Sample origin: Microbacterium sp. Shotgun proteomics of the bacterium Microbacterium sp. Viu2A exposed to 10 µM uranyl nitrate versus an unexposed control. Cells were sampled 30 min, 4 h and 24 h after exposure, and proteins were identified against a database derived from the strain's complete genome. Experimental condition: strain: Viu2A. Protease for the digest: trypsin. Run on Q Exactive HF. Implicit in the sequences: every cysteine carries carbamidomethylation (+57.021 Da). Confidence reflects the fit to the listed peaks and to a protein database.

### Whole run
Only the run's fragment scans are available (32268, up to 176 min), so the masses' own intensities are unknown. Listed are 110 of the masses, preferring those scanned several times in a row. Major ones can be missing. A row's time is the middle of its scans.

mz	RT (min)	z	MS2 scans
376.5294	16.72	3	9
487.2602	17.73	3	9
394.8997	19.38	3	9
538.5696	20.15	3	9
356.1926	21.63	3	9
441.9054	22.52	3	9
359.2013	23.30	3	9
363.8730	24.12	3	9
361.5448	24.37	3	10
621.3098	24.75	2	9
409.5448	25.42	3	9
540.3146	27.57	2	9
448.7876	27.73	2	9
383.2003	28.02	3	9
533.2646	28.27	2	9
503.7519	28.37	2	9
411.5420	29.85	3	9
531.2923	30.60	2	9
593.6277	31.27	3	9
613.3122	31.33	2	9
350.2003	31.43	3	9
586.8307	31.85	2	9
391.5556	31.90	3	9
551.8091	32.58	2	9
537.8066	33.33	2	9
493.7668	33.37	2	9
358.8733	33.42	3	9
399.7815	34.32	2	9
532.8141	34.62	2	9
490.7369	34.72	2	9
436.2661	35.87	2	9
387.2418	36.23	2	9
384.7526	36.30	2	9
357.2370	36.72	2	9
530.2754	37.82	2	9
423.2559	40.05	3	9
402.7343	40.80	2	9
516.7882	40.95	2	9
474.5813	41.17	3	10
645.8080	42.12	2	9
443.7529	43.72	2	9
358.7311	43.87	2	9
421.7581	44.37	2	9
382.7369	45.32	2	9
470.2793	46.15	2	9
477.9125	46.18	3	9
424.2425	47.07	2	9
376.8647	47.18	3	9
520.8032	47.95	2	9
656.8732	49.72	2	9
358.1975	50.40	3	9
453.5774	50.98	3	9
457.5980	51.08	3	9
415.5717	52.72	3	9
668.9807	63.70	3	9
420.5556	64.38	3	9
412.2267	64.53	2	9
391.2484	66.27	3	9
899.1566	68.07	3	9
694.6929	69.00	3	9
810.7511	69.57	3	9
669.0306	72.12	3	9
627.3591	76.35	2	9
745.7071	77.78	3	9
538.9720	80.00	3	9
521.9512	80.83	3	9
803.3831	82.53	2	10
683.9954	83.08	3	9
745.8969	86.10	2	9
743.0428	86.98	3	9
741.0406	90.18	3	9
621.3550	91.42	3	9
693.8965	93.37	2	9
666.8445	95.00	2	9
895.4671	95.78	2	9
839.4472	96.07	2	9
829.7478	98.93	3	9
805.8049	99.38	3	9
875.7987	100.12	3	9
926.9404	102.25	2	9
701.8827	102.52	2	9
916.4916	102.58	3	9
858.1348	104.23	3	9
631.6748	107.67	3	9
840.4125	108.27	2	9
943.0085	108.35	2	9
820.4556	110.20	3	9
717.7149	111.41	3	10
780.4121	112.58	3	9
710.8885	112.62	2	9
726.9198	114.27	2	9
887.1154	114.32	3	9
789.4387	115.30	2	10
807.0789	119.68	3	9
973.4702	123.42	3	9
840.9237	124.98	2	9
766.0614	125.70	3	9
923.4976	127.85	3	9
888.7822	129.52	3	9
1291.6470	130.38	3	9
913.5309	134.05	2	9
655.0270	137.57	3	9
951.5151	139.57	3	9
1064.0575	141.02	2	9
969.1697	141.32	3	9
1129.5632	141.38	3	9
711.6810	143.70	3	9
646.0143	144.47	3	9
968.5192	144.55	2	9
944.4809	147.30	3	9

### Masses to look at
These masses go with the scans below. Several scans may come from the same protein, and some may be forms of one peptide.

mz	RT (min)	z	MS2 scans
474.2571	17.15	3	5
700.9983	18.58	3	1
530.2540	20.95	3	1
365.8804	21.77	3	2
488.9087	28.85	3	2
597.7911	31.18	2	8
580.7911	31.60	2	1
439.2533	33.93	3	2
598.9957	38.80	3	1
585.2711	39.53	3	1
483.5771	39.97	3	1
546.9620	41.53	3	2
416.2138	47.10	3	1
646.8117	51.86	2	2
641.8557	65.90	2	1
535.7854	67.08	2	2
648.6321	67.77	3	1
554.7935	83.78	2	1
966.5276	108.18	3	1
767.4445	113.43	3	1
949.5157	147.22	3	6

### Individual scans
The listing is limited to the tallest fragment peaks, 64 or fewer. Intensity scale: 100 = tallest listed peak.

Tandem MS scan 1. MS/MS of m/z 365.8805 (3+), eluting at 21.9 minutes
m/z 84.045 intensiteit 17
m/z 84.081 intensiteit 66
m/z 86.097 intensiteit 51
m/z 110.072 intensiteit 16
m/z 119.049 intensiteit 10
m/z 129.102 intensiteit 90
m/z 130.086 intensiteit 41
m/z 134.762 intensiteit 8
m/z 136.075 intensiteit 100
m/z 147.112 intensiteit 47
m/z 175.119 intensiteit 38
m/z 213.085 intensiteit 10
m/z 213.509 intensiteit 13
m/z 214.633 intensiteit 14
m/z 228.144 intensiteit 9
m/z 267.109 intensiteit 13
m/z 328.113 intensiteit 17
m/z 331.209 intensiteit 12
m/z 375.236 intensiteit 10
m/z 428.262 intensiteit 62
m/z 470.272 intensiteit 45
Rank 1: ARIEPTPGVR, almost certain, 99%
Assignments: imm. E-H2O = 84.045 | imm. L/I = 86.097 | y1+ = 175.119 | y4++ = 214.633 | b2+ = 228.144 | y3+ = 331.209 | y4+ = 428.262 | b4+ = 470.272

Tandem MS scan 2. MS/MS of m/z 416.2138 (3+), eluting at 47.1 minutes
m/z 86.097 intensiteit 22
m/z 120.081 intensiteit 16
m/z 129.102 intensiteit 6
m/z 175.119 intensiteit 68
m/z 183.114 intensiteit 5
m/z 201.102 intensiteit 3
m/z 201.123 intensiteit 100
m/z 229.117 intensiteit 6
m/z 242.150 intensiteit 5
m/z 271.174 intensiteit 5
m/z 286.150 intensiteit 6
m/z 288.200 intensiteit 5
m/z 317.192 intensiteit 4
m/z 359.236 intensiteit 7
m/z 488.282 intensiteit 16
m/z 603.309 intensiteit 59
Rank 1: TVIGSGEEADLR, highly likely, 90%
Assignments: imm. L/I = 86.097 | y1+ = 175.119 | b2-H2O+ = 183.114 | b2+ = 201.123 | int. DL = 229.117 | y2-NH3+ = 271.174 | y2+ = 288.200 | y5+ = 603.309

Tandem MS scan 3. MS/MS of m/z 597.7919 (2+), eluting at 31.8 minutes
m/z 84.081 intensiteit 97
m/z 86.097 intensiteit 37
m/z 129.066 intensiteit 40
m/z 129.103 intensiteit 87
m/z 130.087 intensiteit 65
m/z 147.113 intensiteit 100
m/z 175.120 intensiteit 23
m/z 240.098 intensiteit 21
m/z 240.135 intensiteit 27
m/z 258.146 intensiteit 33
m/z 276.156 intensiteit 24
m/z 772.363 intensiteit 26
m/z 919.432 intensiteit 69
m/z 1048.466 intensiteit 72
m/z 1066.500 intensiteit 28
Rank 1: AGDSVRDAFEK, highly likely, 90%
Assignments: imm. K-NH3 = 84.081 | b2+ = 129.066 | y1-H2O+ = 129.103 | y1-NH3+ = 130.087 | y1+ = 147.113 | y2-H2O+ = 258.146 | y2+ = 276.156 | b8+ = 772.363 | b9+ = 919.432 | b10+ = 1048.466 | y9+ = 1066.500

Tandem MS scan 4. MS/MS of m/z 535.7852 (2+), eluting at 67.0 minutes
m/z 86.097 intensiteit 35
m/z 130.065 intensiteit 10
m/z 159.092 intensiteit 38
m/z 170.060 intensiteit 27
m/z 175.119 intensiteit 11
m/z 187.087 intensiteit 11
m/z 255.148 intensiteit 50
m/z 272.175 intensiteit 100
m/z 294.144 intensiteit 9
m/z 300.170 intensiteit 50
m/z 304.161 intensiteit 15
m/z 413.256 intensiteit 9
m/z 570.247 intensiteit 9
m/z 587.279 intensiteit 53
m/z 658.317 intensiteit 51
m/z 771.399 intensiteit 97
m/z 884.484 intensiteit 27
Rank 1: WLIAPGEER, almost certain, 99%
Assignments: imm. L/I = 86.097 | imm. W = 159.092 | y1+ = 175.119 | a2+ = 272.175 | y5++ = 294.144 | b2+ = 300.170 | y2+ = 304.161 | b3+ = 413.256 | y5-NH3+ = 570.247 | y5+ = 587.279 | y6+ = 658.317 | y7+ = 771.399 | y8+ = 884.484

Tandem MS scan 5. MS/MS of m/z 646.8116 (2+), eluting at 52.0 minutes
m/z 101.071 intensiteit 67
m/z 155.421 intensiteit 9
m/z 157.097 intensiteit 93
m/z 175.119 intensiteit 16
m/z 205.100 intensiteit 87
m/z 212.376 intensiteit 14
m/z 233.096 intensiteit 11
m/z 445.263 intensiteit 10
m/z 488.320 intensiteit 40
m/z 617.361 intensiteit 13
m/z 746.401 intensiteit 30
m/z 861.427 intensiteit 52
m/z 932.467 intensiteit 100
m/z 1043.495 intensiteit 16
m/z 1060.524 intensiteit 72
Rank 1: TMQADEESIIR, almost certain, 99%
Assignments: imm. Q = 101.071 | y1+ = 175.119 | a2+ = 205.100 | b2+ = 233.096 | y4+ = 488.320 | y5+ = 617.361 | y6+ = 746.401 | y7+ = 861.427 | y8+ = 932.467 | y9-NH3+ = 1043.495 | y9+ = 1060.524

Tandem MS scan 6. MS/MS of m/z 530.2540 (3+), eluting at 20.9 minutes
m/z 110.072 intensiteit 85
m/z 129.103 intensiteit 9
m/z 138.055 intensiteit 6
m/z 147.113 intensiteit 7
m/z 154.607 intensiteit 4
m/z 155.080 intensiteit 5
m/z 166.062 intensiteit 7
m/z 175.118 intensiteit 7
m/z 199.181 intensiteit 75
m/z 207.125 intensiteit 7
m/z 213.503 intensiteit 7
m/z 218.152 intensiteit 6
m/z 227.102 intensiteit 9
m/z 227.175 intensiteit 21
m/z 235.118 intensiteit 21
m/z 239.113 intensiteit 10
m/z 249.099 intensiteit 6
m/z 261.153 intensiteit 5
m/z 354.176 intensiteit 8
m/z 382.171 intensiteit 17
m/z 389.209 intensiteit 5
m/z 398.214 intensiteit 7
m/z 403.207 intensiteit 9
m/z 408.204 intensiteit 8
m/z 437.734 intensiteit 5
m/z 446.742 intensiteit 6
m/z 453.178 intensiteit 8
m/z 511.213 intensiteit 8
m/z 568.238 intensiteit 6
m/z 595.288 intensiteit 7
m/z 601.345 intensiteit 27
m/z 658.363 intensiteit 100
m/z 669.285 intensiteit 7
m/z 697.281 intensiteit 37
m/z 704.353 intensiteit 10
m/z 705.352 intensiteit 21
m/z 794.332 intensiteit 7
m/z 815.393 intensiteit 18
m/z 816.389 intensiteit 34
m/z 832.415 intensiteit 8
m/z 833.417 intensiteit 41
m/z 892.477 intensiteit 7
Rank 1: [Acetyl]-TTHEGEPHGAGLGQR, almost certain, 99%
Assignments: imm. H = 110.072 | y1+ = 175.118 | int. PH-CO = 207.125 | b2-H2O+ = 227.102 | int. PH = 235.118 | int. TH = 239.113 | a3+ = 354.176 | b3+ = 382.171 | y8++ = 398.214 | y9++ = 446.742 | b4+ = 511.213 | b5+ = 568.238 | y12-H2O++ = 595.288 | y6+ = 601.345 | y7+ = 658.363 | a6+ = 669.285 | b6+ = 697.281 | b7+ = 794.332 | y9+ = 892.477

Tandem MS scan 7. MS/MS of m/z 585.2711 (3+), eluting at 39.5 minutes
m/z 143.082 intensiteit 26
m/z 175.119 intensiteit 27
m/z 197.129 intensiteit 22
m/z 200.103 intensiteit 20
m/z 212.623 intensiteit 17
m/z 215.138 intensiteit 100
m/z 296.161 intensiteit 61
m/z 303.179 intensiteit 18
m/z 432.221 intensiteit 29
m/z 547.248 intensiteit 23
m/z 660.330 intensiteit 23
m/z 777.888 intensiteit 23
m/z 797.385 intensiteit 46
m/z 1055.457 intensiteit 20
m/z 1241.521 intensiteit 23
Rank 1: ELAAQADEEHLDEGAR, almost certain, 99%
Assignments: int. AA = 143.082 | y1+ = 175.119 | int. AQ = 200.103 | a2+ = 215.138 | b3-H2O+ = 296.161 | y3+ = 303.179 | y4+ = 432.221 | y5+ = 547.248 | y6+ = 660.330 | y7+ = 797.385 | y9+ = 1055.457 | y11+ = 1241.521

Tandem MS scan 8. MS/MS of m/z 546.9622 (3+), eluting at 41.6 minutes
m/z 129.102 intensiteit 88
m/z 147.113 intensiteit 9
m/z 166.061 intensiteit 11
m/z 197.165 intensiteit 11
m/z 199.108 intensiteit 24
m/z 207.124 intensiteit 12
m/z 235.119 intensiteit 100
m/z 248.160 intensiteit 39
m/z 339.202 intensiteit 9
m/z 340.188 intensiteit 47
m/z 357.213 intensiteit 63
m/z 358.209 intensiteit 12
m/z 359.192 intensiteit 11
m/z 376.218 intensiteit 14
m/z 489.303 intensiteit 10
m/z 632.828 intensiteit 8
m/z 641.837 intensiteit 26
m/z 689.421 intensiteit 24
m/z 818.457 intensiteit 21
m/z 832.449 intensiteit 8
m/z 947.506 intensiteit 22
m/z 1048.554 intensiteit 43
Rank 1: KIDPHTEESLIQTK, almost certain, 99%
Assignments: y1-H2O+ = 129.102 | y1+ = 147.113 | int. PH-CO = 207.124 | int. PH = 235.119 | y2+ = 248.160 | b3-H2O+ = 339.202 | b3-NH3+ = 340.188 | b3+ = 357.213 | y3-H2O+ = 358.209 | y3-NH3+ = 359.192 | y3+ = 376.218 | y4+ = 489.303 | y11-H2O++ = 632.828 | y11++ = 641.837 | y6+ = 689.421 | y7+ = 818.457 | y8+ = 947.506 | y9+ = 1048.554

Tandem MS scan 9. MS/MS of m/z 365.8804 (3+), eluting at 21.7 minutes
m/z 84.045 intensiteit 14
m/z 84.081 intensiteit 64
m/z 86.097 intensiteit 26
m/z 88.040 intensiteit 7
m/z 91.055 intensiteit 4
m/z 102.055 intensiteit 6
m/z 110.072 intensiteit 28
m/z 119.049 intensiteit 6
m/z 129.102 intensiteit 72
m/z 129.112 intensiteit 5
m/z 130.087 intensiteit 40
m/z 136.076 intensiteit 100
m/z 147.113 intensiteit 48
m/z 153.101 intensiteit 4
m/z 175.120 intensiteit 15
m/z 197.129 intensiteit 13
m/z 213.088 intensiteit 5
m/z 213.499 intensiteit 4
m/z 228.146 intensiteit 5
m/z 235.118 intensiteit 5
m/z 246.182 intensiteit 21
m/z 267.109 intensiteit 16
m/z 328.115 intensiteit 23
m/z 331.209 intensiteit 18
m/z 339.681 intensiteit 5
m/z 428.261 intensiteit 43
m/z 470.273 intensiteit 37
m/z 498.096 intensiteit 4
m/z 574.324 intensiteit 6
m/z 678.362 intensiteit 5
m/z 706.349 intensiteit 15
The same precursor as scan 1 and at about the same time. The peaks in common include scan 1's b2+, b4+, y1+, y3+ and y4+.
Rank 1: ARIEPTPGVR, almost certain, 99%
Assignments: imm. E-H2O = 84.045 | imm. L/I = 86.097 | imm. E = 102.055 | y1+ = 175.120 | b2+ = 228.146 | y3+ = 331.209 | y4+ = 428.261 | b4+ = 470.273

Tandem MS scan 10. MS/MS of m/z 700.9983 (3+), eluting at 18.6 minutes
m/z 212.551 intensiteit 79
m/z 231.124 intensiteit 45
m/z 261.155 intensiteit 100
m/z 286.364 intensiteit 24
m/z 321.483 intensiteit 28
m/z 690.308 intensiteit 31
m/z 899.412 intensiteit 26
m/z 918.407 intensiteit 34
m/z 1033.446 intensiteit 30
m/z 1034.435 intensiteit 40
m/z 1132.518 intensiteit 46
Rank 1: KHEGSSGASKVDDIDQADGGK, highly likely, 90%
Assignments: y3+ = 261.155 | y7+ = 690.308 | y9+ = 918.407 | y10+ = 1033.446 | y11+ = 1132.518

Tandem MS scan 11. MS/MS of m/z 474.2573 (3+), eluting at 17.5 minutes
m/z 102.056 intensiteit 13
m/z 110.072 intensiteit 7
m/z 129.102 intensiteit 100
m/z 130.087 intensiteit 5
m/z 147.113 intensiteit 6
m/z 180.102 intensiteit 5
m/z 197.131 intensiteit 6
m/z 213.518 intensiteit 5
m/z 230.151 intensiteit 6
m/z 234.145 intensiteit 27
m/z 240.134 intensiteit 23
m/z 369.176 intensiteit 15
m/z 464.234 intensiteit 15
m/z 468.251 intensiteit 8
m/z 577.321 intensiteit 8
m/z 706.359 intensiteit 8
Rank 1: EKEVTKELTESK, almost certain, 99%
Assignments: a1+ = 102.056 | y1-H2O+ = 129.102 | y1-NH3+ = 130.087 | y1+ = 147.113 | a2+ = 230.151 | y2+ = 234.145 | b2-H2O+ = 240.134 | b3-H2O+ = 369.176 | y4+ = 464.234 | y8++ = 468.251 | y5+ = 577.321 | y6+ = 706.359

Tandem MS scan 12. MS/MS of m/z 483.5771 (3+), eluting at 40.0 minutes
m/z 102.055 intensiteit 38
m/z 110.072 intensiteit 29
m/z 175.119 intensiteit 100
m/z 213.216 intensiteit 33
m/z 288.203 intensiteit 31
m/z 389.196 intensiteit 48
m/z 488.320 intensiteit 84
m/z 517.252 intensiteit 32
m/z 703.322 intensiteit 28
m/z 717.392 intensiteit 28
Compared with scan 5, this peptide measures about 156.10 Da heavier. Recurring here: that scan's y1+ and y4+. Shifted by that mass: scan 5's b2+ to 389.196 (b3+ here).
Rank 1: RTMQADEESIIR, almost certain, 99%
Assignments: imm. E = 102.055 | y1+ = 175.119 | y2+ = 288.203 | b3+ = 389.196 | y4+ = 488.320 | b4+ = 517.252 | b6+ = 703.322

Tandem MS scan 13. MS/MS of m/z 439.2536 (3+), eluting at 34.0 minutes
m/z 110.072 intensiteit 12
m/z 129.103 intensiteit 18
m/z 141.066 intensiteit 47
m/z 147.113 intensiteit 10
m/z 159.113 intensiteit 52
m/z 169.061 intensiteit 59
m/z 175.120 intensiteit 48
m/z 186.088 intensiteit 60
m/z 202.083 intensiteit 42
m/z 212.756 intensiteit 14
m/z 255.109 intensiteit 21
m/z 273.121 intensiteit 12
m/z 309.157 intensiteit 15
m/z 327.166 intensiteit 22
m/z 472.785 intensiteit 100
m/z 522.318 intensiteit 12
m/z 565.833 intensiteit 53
Rank 1: ANSVSGGVTVLRR, highly likely, 90%
Assignments: b2-NH3+ = 169.061 | y1+ = 175.120 | b2+ = 186.088 | int. NS = 202.083 | b3-H2O+ = 255.109 | b3+ = 273.121 | y9++ = 472.785 | y10++ = 522.318 | y11++ = 565.833

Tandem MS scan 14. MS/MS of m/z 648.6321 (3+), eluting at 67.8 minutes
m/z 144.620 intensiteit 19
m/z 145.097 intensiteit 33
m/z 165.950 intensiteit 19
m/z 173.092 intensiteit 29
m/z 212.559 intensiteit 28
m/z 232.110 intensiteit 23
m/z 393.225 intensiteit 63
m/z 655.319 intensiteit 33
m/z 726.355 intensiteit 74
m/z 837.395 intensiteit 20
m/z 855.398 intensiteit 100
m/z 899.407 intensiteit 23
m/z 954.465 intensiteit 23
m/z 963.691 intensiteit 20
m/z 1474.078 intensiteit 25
Rank 1: TASKTDPECVEAFDFAR, highly likely, 90%
Assignments: a2+ = 145.097 | b2+ = 173.092 | y3+ = 393.225 | y5+ = 655.319 | y6+ = 726.355 | y7-H2O+ = 837.395 | y7+ = 855.398 | y8+ = 954.465

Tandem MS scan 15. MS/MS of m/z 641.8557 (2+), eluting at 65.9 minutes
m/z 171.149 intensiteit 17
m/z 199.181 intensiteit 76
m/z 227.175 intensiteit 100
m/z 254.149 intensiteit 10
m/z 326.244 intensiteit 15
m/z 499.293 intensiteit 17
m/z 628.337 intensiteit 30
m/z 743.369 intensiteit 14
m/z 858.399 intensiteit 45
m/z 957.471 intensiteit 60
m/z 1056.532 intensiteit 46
Rank 1: ILVVDDEPNIR, almost certain, 99%
Assignments: a2+ = 199.181 | b2+ = 227.175 | b3+ = 326.244 | y4+ = 499.293 | y5+ = 628.337 | y6+ = 743.369 | y7+ = 858.399 | y8+ = 957.471 | y9+ = 1056.532

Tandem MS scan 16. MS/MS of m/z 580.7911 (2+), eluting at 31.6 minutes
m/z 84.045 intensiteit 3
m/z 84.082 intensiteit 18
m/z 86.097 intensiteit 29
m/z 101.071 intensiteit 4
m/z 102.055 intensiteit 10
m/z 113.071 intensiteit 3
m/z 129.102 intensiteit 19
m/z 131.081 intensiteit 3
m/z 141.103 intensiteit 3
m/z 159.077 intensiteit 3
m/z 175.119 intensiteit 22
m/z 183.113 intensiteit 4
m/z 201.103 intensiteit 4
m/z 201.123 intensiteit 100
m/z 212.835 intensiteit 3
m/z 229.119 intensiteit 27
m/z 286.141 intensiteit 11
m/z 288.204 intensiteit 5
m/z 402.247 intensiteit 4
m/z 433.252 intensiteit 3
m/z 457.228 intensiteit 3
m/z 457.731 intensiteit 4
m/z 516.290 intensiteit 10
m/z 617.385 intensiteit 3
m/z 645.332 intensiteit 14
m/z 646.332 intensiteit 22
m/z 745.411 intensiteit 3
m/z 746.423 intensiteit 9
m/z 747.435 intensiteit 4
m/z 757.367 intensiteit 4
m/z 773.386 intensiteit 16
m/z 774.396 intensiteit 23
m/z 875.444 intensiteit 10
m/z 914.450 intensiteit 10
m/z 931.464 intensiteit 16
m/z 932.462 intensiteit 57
Rank 1: DLGTQENNIR with an M+1 precursor, highly likely, 90%
Assignments: imm. E-H2O = 84.045 | imm. L/I = 86.097 | imm. Q = 101.071 | imm. E = 102.055 | int. GT-CO = 131.081 | int. GT = 159.077 | y1+ = 175.119 | a2+ = 201.123 | b2+ = 229.119 | b3+ = 286.141 | y2+ = 288.204 | y3+ = 402.247 | y8-H2O++ = 457.228 | y8-H2O++ isotope = 457.731 | y4+ = 516.290 | y5+ = 645.332 | y5+ isotope = 646.332 | y6+ = 773.386 | y6+ isotope = 774.396 | y8+ = 931.464 | y8+ isotope = 932.462

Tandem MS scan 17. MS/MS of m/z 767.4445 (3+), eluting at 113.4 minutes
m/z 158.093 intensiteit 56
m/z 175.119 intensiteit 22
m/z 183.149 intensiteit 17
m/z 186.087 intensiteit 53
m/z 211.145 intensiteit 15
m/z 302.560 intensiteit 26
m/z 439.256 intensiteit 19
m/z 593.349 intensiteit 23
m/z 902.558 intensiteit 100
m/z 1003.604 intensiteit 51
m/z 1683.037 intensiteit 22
Rank 1: NAGDFLPLLDLKTPIVPAIHR, highly likely, 90%
Assignments: a2+ = 158.093 | y1+ = 175.119 | int. LP-CO = 183.149 | b2+ = 186.087 | int. LP = 211.145 | int. PLLD = 439.256 | y5+ = 593.349 | y8+ = 902.558 | y9+ = 1003.604 | y15+ = 1683.037

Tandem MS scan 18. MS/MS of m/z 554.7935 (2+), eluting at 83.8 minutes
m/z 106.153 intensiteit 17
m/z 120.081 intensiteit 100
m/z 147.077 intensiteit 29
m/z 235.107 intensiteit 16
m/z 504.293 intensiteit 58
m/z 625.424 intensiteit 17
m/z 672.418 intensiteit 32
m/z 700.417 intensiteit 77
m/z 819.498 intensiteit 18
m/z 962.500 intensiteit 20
Rank 1: RFLSPVFDGA, highly likely, 90%
Assignments: imm. F = 120.081 | y2+ = 147.077 | b4+ = 504.293 | a6+ = 672.418 | b6+ = 700.417 | b8+ = 962.500

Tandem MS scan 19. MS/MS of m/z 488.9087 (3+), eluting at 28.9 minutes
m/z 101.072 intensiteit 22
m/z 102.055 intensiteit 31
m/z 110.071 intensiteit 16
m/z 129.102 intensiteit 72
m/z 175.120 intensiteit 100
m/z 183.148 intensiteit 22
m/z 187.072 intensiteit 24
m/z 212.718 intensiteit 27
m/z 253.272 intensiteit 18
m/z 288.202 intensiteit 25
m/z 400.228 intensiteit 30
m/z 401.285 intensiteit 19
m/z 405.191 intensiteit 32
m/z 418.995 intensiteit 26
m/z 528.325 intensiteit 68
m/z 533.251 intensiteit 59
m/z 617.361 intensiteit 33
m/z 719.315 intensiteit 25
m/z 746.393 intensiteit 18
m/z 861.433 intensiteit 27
Compared with scan 12, the neutral mass is about 15.99 Da heavier. Recurring here: scan 12's y1+ and y2+. Shifted by that mass: scan 12's b3+ to 405.191, b4+ to 533.251, b6+ to 719.315.
Rank 1: RTM[Oxidation]QADEESIIR, almost certain, 99%
Assignments: imm. Q = 101.072 | imm. E = 102.055 | y1+ = 175.120 | int. AD = 187.072 | y2+ = 288.202 | y3+ = 401.285 | b3+ = 405.191 | b4+ = 533.251 | y5+ = 617.361 | b6+ = 719.315 | y6+ = 746.393 | y7+ = 861.433

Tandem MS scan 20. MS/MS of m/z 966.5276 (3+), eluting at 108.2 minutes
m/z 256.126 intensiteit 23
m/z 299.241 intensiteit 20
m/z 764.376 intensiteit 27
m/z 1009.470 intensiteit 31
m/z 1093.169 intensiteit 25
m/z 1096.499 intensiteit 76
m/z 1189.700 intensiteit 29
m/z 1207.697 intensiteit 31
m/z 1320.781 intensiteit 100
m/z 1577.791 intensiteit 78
Rank 1: LITHLSQSLTLLPGTLISTGSPGGAGYSR, about even, 60%
Assignments: y8+ = 764.376 | y11+ = 1009.470 | y12+ = 1096.499 | b11-H2O+ = 1189.700 | b11+ = 1207.697 | b12+ = 1320.781 | y17+ = 1577.791

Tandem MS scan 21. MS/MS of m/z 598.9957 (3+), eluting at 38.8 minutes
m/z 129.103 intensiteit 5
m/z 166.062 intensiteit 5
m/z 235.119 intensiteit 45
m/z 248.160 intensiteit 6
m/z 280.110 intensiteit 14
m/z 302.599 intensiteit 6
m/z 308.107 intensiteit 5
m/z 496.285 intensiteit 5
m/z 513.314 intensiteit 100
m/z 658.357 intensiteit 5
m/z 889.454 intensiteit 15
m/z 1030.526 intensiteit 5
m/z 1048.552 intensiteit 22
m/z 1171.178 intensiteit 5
Relative to scan 8, this peptide measures about 156.10 Da heavier. Recurring here: scan 8's y2+ and y9+. Shifted by that mass: scan 8's b3+ to 513.314 (b4+ here).
Rank 1: RKIDPHTEESLIQTK, about even, 60%
Assignments: y1-H2O+ = 129.103 | int. PH = 235.119 | y2+ = 248.160 | b4-NH3+ = 496.285 | b4+ = 513.314 | y9-H2O+ = 1030.526 | y9+ = 1048.552

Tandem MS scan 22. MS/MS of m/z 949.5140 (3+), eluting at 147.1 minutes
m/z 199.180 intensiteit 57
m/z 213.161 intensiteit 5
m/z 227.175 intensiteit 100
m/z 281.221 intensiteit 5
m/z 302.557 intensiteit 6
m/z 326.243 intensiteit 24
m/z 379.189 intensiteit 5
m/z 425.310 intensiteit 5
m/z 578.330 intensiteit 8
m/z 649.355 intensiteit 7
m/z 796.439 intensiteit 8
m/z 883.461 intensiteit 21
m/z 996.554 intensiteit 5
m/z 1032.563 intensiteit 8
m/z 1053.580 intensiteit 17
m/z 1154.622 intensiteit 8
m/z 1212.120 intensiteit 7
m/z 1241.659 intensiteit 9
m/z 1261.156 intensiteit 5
Rank 1: ILVVDDEPNIRDLLSTGLSFAGFQVK, highly likely, 90%
Assignments: a2+ = 199.180 | int. LV = 213.161 | b2+ = 227.175 | b3+ = 326.243 | b4+ = 425.310 | y5+ = 578.330 | y6+ = 649.355 | y7+ = 796.439 | y8+ = 883.461 | y9+ = 996.554 | y10+ = 1053.580 | y11+ = 1154.622 | y12+ = 1241.659 | y23++ = 1261.156

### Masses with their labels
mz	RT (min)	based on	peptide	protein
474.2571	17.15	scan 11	EKEVTKELTESK	DUF937 domain-containing protein (A0AAD3ZY35)
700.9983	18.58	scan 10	KHEGSSGASKVDDIDQADGGK	DUF937 domain-containing protein (A0AAD3ZY35)
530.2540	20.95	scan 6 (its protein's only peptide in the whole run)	[Acetyl]-TTHEGEPHGAGLGQR	Membrane protein (A0A4Y4B0K3) (rests on one peptide)
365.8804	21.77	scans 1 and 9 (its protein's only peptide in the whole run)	ARIEPTPGVR	phosphoserine phosphatase (A0A147F634) (rests on one peptide)
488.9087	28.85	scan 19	RTM[Oxidation]QADEESIIR	Response regulator transcription factor (A0ACD4B3V8)
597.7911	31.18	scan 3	AGDSVRDAFEK	CsbD family protein (A0ACD4B4J5)
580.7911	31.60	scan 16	DLGTQENNIR with an M+1 precursor	rpoC
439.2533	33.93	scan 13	ANSVSGGVTVLRR	DUF4097 domain-containing protein (A0AAD3X0Q0)
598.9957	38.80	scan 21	RKIDPHTEESLIQTK (uncertain)	Response regulator transcription factor (A0ACD4B3V8), if the peptide is right
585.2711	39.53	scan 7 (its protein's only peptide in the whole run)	ELAAQADEEHLDEGAR	ROK family transcriptional regulator (A0ACD4B6V8) (rests on one peptide)
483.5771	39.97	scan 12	RTMQADEESIIR	Response regulator transcription factor (A0ACD4B3V8)
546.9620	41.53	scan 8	KIDPHTEESLIQTK	Response regulator transcription factor (A0ACD4B3V8)
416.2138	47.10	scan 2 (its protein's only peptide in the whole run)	TVIGSGEEADLR	FHA domain-containing protein (A0A2T7WXH8) (rests on one peptide)
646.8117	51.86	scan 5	TMQADEESIIR	Response regulator transcription factor (A0ACD4B3V8)
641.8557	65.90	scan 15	ILVVDDEPNIR	Response regulator transcription factor (A0ACD4B3V8)
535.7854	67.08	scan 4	WLIAPGEER	DUF4097 domain-containing protein (A0AAD3X0Q0)
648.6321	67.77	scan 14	TASKTDPECVEAFDFAR	NIPSNAP family protein (A0AAJ5VA74)
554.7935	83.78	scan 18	RFLSPVFDGA	NIPSNAP family protein (A0AAJ5VA74)
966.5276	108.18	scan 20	LITHLSQSLTLLPGTLISTGSPGGAGYSR (uncertain)	Fumarylacetoacetate hydrolase family protein (A0AAJ5V8H9), if the peptide is right
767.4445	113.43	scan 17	NAGDFLPLLDLKTPIVPAIHR	ROK family protein (A0AAD3X4Z5)
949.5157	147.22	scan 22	ILVVDDEPNIRDLLSTGLSFAGFQVK	Response regulator transcription factor (A0ACD4B3V8)

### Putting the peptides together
- Scans 4 and 13: 2 peptides of DUF4097 domain-containing protein (F6W70_11815, A0AAD3X0Q0, Microbacterium maritypicum). These scans cover residues 5-13 and 254-266 of its 279 residues.
- Scans 5, 8, 12, 15, 19 and 22: 5 peptides of Response regulator transcription factor (NMQ05_13535, A0ACD4B3V8, Microbacterium maritypicum). These scans cover residues 6-31, 121-132 and 204-217 of its 230 residues. Scan 21 may belong here too.
- Scans 10 and 11: 2 peptides of DUF937 domain-containing protein (F6W70_12470, A0AAD3ZY35, Microbacterium maritypicum). These scans cover residues 60-80 and 90-101 of its 198 residues.
- Scans 14 and 18: 2 peptides of NIPSNAP family protein (PWF71_14530, A0AAJ5VA74, Microbacterium maritypicum). These scans cover residues 67-83 and 94-103 of its 103 residues.